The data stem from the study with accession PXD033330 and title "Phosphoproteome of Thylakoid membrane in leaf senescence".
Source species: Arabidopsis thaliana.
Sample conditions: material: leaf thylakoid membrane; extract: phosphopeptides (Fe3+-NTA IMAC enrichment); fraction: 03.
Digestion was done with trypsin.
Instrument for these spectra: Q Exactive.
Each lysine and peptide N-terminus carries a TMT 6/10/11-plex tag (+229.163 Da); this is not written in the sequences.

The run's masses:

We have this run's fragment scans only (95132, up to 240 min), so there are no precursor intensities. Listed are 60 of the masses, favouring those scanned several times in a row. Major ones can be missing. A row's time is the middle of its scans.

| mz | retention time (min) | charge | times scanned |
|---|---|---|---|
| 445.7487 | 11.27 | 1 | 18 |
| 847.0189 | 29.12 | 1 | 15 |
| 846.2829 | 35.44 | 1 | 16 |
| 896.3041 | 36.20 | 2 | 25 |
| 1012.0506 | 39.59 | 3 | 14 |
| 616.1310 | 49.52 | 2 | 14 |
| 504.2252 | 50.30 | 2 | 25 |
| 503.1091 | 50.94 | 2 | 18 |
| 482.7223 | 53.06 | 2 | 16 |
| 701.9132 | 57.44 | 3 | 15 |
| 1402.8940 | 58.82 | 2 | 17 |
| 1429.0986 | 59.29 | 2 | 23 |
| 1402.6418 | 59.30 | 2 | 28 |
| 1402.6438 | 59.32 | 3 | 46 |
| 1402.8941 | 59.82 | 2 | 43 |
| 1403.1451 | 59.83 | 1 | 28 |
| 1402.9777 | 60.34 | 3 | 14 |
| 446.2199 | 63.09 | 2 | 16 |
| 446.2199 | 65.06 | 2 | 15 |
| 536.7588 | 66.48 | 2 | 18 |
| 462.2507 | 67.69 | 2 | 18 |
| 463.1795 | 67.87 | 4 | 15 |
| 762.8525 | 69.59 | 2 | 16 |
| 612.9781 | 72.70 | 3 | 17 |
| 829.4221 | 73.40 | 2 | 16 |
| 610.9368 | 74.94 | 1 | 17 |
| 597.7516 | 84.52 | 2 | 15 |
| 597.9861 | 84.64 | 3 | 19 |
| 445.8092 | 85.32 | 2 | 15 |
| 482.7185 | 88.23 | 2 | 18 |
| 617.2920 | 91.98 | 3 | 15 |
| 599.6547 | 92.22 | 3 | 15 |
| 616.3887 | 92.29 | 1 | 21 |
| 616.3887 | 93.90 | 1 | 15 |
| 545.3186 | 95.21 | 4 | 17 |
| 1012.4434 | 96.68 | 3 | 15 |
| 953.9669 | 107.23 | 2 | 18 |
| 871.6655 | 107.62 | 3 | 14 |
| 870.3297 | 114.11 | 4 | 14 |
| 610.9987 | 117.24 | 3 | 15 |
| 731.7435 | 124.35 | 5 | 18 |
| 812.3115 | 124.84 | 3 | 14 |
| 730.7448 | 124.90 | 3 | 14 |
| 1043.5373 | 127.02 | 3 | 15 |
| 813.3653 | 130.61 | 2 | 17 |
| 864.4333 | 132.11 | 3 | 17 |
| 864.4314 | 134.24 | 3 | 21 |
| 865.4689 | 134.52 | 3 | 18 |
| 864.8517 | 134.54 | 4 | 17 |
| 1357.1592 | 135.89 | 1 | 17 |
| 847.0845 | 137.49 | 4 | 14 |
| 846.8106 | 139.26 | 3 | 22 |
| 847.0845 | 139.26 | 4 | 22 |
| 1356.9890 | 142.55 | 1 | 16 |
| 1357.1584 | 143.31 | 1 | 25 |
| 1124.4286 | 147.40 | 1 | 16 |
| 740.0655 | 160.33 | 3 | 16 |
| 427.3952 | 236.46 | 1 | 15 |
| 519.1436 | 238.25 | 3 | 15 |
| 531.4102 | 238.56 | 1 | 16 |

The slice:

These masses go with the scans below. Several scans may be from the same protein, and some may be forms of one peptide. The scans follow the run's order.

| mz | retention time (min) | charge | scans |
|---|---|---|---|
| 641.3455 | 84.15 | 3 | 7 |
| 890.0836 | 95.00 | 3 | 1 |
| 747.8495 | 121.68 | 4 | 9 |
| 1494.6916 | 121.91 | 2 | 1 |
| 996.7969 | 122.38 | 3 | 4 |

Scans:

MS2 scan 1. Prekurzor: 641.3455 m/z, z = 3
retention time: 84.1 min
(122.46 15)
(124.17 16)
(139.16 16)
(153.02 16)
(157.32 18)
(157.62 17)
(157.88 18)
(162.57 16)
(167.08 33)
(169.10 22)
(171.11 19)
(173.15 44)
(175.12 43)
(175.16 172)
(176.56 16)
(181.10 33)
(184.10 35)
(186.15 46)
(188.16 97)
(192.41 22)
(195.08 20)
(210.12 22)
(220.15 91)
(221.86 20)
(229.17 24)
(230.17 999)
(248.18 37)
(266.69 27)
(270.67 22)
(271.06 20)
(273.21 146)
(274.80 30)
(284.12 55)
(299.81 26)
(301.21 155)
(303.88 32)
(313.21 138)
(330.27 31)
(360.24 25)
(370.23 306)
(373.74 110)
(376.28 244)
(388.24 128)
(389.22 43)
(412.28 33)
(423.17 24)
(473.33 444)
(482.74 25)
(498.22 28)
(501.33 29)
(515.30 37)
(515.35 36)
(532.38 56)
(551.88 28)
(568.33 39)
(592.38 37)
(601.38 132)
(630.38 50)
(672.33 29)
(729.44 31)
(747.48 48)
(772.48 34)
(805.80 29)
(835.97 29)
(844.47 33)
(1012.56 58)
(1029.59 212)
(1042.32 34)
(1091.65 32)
ID: ASPT(+79.97)VQPADVDRK (0.85) / AS(+79.97)PTVQPADVDRK (0.15)
The peaks do not settle the modification site.
Peak identities (top candidate): cleaved tag = 230.17, y2 2+ = 266.69, a1 = 273.21, PAD internal = 284.12, b1 = 301.21, a2 = 360.24, b2-H2O = 370.23, y4 2+ = 373.74, y1 = 376.28, b2 = 388.24, PADVD internal = 498.22, y7 2+ = 515.30, y2-NH3 = 515.35, y2 = 532.38, b4-H3PO4 = 568.33, y3-NH3 = 630.38, y4-NH3 = 729.44, y5-NH3 = 844.47, y7-NH3 = 1012.56, y7 = 1029.59

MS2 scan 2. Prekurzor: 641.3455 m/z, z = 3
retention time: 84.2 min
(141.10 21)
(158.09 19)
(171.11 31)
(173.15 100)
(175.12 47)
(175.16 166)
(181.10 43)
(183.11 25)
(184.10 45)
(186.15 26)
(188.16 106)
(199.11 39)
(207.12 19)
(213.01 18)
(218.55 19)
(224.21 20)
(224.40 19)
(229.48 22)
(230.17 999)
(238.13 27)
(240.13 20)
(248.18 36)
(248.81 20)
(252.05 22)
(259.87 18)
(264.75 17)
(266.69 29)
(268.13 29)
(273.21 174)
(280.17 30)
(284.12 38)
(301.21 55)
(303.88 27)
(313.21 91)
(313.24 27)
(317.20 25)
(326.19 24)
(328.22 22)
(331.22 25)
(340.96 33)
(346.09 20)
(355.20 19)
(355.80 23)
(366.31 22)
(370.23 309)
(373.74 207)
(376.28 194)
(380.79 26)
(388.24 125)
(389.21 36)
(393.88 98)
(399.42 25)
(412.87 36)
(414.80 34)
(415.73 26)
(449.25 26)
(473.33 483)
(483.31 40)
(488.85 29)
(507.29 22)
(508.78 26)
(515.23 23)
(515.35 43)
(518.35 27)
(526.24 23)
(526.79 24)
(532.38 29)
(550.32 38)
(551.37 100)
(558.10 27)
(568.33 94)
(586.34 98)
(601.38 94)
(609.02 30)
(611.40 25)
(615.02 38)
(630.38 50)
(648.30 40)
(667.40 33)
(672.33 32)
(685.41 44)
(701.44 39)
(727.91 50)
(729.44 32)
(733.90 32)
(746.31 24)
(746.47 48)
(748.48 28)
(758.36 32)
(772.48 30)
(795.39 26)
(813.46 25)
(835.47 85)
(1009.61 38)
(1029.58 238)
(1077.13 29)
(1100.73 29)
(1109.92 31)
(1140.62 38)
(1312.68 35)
The same precursor as scan 1 and at about the same time. A modification may sit on another residue here, which would move the fragments between the two sites. Shared peaks include that scan's b1, y1, y2, y2 2+, y4 2+ and y7.
ID: AS(+79.97)PTVQPADVDRK (0.85) / ASPT(+79.97)VQPADVDRK (0.15)
The peaks do not settle the modification site.
Peak identities (top candidate): cleaved tag = 230.17, y2 2+ = 266.69, a1 = 273.21, PAD internal = 284.12, b1 = 301.21, b2-H3PO4 = 370.23, y4 2+ = 373.74, y1 = 376.28, y2-NH3 = 515.35, y2 = 532.38, b4-H3PO4 = 568.33, y3-NH3 = 630.38, b4-H2O = 648.30, b5-H3PO4 = 667.40, y11 2+ = 727.91, y4-NH3 = 729.44, y4 = 746.47, y7 = 1029.58, y8-NH3 = 1140.62

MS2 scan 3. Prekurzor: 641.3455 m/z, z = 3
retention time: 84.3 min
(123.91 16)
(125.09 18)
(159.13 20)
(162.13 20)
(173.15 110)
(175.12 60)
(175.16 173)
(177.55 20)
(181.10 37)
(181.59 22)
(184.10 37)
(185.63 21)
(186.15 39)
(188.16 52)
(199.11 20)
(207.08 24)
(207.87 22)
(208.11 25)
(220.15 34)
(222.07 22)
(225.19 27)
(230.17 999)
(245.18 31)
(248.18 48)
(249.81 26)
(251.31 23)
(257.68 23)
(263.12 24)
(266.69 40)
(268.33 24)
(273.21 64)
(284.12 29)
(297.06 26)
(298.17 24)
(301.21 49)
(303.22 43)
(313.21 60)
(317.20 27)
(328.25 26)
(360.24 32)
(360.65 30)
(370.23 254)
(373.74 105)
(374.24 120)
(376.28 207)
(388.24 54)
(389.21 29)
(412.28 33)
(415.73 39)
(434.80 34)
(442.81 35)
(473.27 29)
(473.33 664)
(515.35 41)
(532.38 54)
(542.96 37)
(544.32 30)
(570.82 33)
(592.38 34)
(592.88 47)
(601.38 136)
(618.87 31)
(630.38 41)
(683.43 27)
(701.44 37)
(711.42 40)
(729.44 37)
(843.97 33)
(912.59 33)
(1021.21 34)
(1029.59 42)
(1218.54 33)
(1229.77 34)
Same precursor as scan 1 and at about the same time. Recurring here: that scan's b1, b2, y1, y2, y2 2+, y4 2+ and y7.
ID: ASPT(+79.97)VQPADVDRK (0.80) / AS(+79.97)PTVQPADVDRK (0.20)
The peaks do not settle the modification site.
Peak identities (top candidate): cleaved tag = 230.17, y2 2+ = 266.69, a1 = 273.21, PAD internal = 284.12, b1 = 301.21, a2 = 360.24, b2-H2O = 370.23, y4 2+ = 373.74, y1 = 376.28, b2 = 388.24, y2-NH3 = 515.35, y2 = 532.38, y8-NH3 2+ = 570.82, y3-NH3 = 630.38, y4-NH3 = 729.44, y7 = 1029.59

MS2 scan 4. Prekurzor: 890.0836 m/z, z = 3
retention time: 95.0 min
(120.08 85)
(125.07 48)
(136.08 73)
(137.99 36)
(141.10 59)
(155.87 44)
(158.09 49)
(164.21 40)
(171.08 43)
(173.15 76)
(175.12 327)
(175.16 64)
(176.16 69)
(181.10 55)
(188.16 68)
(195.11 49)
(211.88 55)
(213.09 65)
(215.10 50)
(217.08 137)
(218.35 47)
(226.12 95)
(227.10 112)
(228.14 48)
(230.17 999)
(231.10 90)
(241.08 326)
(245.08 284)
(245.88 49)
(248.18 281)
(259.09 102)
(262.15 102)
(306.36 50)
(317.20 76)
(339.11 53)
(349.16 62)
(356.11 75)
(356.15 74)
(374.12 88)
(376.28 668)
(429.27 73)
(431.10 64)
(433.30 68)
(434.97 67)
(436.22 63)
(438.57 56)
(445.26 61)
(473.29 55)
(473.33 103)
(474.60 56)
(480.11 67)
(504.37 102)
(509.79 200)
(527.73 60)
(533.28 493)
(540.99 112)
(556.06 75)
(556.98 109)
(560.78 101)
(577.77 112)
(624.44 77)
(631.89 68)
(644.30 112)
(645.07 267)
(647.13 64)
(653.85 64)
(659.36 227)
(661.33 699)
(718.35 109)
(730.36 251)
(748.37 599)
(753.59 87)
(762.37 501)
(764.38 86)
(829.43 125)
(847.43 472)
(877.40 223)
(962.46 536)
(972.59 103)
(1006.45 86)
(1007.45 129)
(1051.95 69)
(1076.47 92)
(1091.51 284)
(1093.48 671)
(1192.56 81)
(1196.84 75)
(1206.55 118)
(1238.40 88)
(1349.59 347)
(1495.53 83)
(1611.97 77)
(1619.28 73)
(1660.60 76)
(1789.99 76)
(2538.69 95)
ID: STDQSVDEEELISEDTPQSSSR (0.50) / STDQSVDEEEIISEDTPQSSSR (0.50)
I/L variants: identical fragment masses.
Peak identities (top candidate): y1-NH3 = 158.09, y1 = 175.12, VD internal = 215.10, TD internal = 217.08, PQ internal = 226.12, cleaved tag = 230.17, EE-CO internal = 231.10, EE-H2O internal = 241.08, DE internal = 245.08, EE internal = 259.09, y2 = 262.15, b1 = 317.20, DEE-H2O internal = 356.11, DEE internal = 374.12, y4 = 436.22, b3 = 533.28, b4 = 661.33, b5-H2O = 730.36, b5 = 748.37, y7 = 762.37, b6-H2O = 829.43, b6 = 847.43, y8 = 877.40, b7 = 962.46, y9 = 1006.45, b8 = 1091.51, y10 = 1093.48, y11 = 1206.55, b10 = 1349.59

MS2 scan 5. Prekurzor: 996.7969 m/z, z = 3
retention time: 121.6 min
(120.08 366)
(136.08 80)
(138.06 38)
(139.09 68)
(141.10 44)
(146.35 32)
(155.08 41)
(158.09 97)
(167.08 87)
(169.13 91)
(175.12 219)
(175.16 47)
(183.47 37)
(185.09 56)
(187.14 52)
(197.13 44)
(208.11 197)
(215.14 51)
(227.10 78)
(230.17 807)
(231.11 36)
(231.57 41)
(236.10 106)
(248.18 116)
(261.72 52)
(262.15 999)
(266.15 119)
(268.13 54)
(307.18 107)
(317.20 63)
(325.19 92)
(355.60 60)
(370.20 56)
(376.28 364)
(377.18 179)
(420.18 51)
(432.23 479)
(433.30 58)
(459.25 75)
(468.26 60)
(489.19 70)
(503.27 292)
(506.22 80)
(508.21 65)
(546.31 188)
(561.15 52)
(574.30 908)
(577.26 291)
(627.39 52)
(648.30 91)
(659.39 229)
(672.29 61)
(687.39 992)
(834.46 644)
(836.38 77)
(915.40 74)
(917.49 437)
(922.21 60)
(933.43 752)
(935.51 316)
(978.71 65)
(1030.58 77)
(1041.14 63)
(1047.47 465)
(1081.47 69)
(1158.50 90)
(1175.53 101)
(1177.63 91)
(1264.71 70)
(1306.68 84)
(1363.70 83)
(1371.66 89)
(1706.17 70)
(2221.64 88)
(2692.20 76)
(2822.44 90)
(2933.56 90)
ID: SDAALFTLEEGSS(+79.97)PVQNPSTAAEDSR (0.85) / SDAALFTLEEGS(+79.97)SPVQNPSTAAEDSR (0.15)
The peaks do not settle the modification site.
Peak identities (top candidate): immonium F = 120.08, y1-NH3 = 158.09, PS-H2O internal = 167.08, PV-CO internal = 169.13, y1 = 175.12, PS internal = 185.09, TL-CO internal = 187.14, PV internal = 197.13, TL internal = 215.14, cleaved tag = 230.17, y2 = 262.15, b1 = 317.20, PVQ internal = 325.19, y3 = 377.18, b2 = 432.23, y4-NH3 = 489.19, b3 = 503.27, y4 = 506.22, a4 = 546.31, b4 = 574.30, y5 = 577.26, y6 = 648.30, a5 = 659.39, b5 = 687.39, b6 = 834.46, y8 = 836.38, b7-H2O = 917.49, y9 = 933.43, b7 = 935.51, b8-H2O = 1030.58, y10 = 1047.47, y11-NH3 = 1158.50, y11 = 1175.53, b9 = 1177.63, b10 = 1306.68, b11 = 1363.70, y13 = 1371.66

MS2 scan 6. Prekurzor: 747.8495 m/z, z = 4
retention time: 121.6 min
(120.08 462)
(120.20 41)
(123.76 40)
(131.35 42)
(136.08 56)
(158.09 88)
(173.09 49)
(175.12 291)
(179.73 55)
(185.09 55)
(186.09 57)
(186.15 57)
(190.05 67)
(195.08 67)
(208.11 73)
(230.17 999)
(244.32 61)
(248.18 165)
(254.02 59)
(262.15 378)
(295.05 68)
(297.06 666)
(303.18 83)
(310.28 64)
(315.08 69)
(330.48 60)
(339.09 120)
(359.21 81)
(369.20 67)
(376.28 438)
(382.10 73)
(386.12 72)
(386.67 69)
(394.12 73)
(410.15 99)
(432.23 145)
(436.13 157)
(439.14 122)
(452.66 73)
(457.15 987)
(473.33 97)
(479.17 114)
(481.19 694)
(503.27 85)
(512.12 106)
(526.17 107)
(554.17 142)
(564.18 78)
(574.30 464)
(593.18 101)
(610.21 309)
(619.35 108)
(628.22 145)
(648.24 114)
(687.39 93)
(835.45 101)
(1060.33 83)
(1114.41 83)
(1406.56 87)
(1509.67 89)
ID: SDAALFT(+79.97)LEEGSSPVQNPSTAAEDSR (0.40) / SDAALFTLEEGSS(+79.97)PVQNPSTAAEDSR (0.10)
The peaks do not settle the modification site.
Peak identities (top candidate): immonium F = 120.08, y1-NH3 = 158.09, y1 = 175.12, cleaved tag = 230.17, y2 = 262.15, b2 = 432.23, b3 = 503.27, b4 = 574.30, b5 = 687.39

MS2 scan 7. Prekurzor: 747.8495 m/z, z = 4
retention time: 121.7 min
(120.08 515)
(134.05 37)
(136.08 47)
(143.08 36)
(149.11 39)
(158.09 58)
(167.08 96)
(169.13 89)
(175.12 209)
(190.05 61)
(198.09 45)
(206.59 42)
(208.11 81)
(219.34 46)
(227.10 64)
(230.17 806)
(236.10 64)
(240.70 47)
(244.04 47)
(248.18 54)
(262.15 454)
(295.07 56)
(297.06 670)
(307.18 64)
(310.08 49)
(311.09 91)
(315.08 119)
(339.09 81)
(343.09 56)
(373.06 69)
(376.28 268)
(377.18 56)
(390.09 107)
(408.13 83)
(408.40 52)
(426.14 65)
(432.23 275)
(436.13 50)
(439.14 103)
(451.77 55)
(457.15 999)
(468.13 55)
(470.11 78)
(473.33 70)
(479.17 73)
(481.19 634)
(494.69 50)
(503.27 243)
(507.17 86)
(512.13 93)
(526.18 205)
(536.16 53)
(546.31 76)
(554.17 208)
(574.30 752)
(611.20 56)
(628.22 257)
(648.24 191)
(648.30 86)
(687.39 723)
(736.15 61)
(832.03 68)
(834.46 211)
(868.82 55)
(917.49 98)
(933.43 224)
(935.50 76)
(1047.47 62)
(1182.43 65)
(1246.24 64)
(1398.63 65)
The same neutral mass as scan 5, in a different charge state and at about the same time. The peaks in common include scan 5's b6, b7, y1, y2, y3, y6, y9 and y10.
ID: SDAALFTLEEGSS(+79.97)PVQNPSTAAEDSR (0.65) / SDAALFTLEEGS(+79.97)SPVQNPSTAAEDSR (0.15) / SDAALFT(+79.97)LEEGSSPVQNPSTAAEDSR (0.05)
The peaks do not settle the modification site.
Peak identities (top candidate): immonium F = 120.08, y1-NH3 = 158.09, y1 = 175.12, cleaved tag = 230.17, y2 = 262.15, y3 = 377.18, b2 = 432.23, b3 = 503.27, a4 = 546.31, b4 = 574.30, y6 = 648.30, b5 = 687.39, b6 = 834.46, b7-H2O = 917.49, y9 = 933.43, b7 = 935.50, y10 = 1047.47

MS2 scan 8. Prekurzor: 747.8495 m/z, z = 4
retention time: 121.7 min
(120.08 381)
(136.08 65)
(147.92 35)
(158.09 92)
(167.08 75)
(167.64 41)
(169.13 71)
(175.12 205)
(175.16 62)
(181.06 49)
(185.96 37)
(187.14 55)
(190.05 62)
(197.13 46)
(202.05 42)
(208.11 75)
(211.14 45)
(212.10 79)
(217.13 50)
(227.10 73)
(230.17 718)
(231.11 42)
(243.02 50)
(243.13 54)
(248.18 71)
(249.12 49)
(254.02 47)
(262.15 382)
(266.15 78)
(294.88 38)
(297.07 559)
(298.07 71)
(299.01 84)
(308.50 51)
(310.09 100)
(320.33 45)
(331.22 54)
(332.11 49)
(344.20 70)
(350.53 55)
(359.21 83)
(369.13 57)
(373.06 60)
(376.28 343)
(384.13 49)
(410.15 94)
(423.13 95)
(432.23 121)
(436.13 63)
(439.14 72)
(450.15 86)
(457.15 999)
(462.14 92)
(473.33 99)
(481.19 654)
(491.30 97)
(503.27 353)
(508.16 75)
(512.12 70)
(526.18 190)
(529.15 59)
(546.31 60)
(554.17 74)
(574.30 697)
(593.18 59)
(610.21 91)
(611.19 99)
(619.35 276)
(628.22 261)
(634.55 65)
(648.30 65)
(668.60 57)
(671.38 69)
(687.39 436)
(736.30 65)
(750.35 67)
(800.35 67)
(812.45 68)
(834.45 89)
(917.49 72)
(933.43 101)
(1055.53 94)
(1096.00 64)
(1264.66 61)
Same neutral mass as scan 5, in a different charge state and at about the same time. A modification may sit on another residue here, which would move the fragments between the two sites. Recurring here: scan 5's b3, b4, b5, b6, y1, y2, y6 and y9.
ID: SDAALFT(+79.97)LEEGSSPVQNPSTAAEDSR (0.55) / SDAALFTLEEGSS(+79.97)PVQNPSTAAEDSR (0.25) / SDAALFTLEEGS(+79.97)SPVQNPSTAAEDSR (0.05)
The peaks do not settle the modification site.
Peak identities (top candidate): immonium F = 120.08, y1-NH3 = 158.09, y1 = 175.12, cleaved tag = 230.17, y2 = 262.15, b2 = 432.23, b3 = 503.27, a4 = 546.31, b4 = 574.30, y6 = 648.30, b5 = 687.39, b6 = 834.45, b7-H3PO4 = 917.49, y9 = 933.43

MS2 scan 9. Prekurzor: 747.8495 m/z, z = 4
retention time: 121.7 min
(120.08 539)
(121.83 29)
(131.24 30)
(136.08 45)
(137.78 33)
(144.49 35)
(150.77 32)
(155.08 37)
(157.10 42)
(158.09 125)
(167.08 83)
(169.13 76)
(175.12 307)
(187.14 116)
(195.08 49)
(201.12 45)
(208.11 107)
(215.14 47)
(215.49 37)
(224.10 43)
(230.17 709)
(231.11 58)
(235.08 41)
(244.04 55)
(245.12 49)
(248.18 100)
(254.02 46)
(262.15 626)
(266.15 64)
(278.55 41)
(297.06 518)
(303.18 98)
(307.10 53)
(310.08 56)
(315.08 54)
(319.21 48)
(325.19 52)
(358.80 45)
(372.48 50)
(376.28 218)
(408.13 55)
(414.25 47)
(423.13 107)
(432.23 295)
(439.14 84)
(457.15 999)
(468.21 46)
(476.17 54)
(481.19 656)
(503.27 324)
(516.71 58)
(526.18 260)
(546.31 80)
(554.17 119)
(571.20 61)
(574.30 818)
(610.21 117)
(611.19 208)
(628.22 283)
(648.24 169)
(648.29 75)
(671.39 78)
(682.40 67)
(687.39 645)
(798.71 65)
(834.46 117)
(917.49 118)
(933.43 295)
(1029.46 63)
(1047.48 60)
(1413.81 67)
Same neutral mass as scan 5, in a different charge state and at about the same time. A modification may sit on another residue here, which would move the fragments between the two sites. Recurring here: that scan's b4, b5, b6, y1, y2, y6, y9 and y10.
ID: SDAALFT(+79.97)LEEGSSPVQNPSTAAEDSR (0.70) / SDAALFTLEEGSS(+79.97)PVQNPSTAAEDSR (0.15)
The peaks do not settle the modification site.
Peak identities (top candidate): immonium F = 120.08, y1-NH3 = 158.09, y1 = 175.12, cleaved tag = 230.17, y2-NH3 = 245.12, y2 = 262.15, PVQ internal = 325.19, b2 = 432.23, b3 = 503.27, a4 = 546.31, b4 = 574.30, y6 = 648.29, b5 = 687.39, b6 = 834.46, b7-H3PO4 = 917.49, y9 = 933.43, y10-H2O = 1029.46, y10 = 1047.48

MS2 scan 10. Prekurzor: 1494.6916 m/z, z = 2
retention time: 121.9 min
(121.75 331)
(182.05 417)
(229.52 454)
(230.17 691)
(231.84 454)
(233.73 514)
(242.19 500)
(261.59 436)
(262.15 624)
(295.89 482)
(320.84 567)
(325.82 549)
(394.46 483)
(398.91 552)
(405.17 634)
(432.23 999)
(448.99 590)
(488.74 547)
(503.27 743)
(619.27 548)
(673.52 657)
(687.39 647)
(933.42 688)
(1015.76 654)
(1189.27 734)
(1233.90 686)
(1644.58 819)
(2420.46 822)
ID: SDAALFT(+79.97)LEEGSSPVQNPSTAAEDSR (0.45) / SDAALFTLEEGSS(+79.97)PVQNPSTAAEDSR (0.10)
The peaks do not settle the modification site.
Peak identities (top candidate): cleaved tag = 230.17, y2 = 262.15, b2 = 432.23, b3 = 503.27, b5 = 687.39, y9 = 933.42

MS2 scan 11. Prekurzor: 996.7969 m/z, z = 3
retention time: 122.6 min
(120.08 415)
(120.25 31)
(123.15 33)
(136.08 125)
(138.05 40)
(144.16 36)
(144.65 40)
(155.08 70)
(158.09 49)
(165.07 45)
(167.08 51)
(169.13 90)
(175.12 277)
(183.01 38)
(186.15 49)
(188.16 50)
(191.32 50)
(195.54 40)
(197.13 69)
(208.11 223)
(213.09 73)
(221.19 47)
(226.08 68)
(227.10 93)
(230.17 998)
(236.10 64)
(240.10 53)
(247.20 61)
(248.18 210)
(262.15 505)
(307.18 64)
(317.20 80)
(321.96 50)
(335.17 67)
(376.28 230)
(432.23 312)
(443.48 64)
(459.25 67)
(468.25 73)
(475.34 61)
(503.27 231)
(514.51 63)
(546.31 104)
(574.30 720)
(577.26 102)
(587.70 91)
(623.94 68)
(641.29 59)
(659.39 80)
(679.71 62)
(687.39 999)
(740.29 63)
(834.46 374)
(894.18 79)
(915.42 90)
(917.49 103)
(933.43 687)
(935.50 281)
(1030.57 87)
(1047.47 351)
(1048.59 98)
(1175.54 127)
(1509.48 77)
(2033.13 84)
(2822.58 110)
Same precursor as scan 5. The peaks in common include that scan's b6, b7, y1, y2, y5, y9, y10 and y11.
ID: SDAALFTLEEGSS(+79.97)PVQNPSTAAEDSR (0.75) / SDAALFTLEEGS(+79.97)SPVQNPSTAAEDSR (0.25)
The peaks do not settle the modification site.
Peak identities (top candidate): immonium F = 120.08, y1-NH3 = 158.09, PV-CO internal = 169.13, y1 = 175.12, PV internal = 197.13, cleaved tag = 230.17, y2 = 262.15, b1 = 317.20, b2 = 432.23, b3 = 503.27, a4 = 546.31, b4 = 574.30, y5 = 577.26, a5 = 659.39, b5 = 687.39, b6 = 834.46, y9-H2O = 915.42, b7-H2O = 917.49, y9 = 933.43, b7 = 935.50, b8-H2O = 1030.57, y10 = 1047.47, b8 = 1048.59, y11 = 1175.54

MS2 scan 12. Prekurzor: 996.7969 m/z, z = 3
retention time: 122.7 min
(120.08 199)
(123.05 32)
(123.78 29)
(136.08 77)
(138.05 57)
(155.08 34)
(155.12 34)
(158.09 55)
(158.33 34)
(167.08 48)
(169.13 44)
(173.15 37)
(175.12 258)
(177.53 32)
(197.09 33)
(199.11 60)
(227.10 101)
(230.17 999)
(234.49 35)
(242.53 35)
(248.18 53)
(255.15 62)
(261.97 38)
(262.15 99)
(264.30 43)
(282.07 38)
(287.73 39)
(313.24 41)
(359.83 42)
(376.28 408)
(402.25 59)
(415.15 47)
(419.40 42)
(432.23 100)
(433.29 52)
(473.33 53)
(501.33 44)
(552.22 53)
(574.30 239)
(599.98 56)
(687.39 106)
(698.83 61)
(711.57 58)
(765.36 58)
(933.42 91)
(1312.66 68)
ID: SDAALFTLEEGSS(+79.97)PVQNPSTAAEDSR (0.30) / SDAALFT(+79.97)LEEGSSPVQNPSTAAEDSR (0.20) / SDAALFTLEEGS(+79.97)SPVQNPSTAAEDSR (0.05)
The peaks do not settle the modification site.
Peak identities (top candidate): immonium F = 120.08, y1-NH3 = 158.09, y1 = 175.12, cleaved tag = 230.17, y2 = 262.15, b2 = 432.23, b4 = 574.30, b5 = 687.39, y9 = 933.42

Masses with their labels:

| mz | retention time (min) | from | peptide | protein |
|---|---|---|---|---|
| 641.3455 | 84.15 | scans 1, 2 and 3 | AS(+79.97)PTVQPADVDRK (site uncertain) | KAC2 |
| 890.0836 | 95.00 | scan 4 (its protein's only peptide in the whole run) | STDQSVDEEELISEDTPQSSSR (I or L uncertain) | AT3G11560 protein (Q8H0W4) (rests on one peptide) |
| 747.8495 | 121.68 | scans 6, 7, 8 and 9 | SDAALFT(+79.97)LEEGSSPVQNPSTAAEDSR (site uncertain) | KAC2 |
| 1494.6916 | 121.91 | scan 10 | SDAALFT(+79.97)LEEGSSPVQNPSTAAEDSR (only a guess) | KAC2, if the peptide is right |
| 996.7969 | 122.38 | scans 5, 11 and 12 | SDAALFTLEEGSS(+79.97)PVQNPSTAAEDSR (site uncertain) | KAC2 |

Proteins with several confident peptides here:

- Scans 1, 2, 3, 5, 7, 8, 9 and 11: 2 peptides of Kinesin like protein for actin based chloroplast movement 2 (KAC2, A0A1P8BDP7). These scans cover residues 670-682 and 1031-1056 of its 1274 residues. Scans 6, 10 and 12 may belong here too.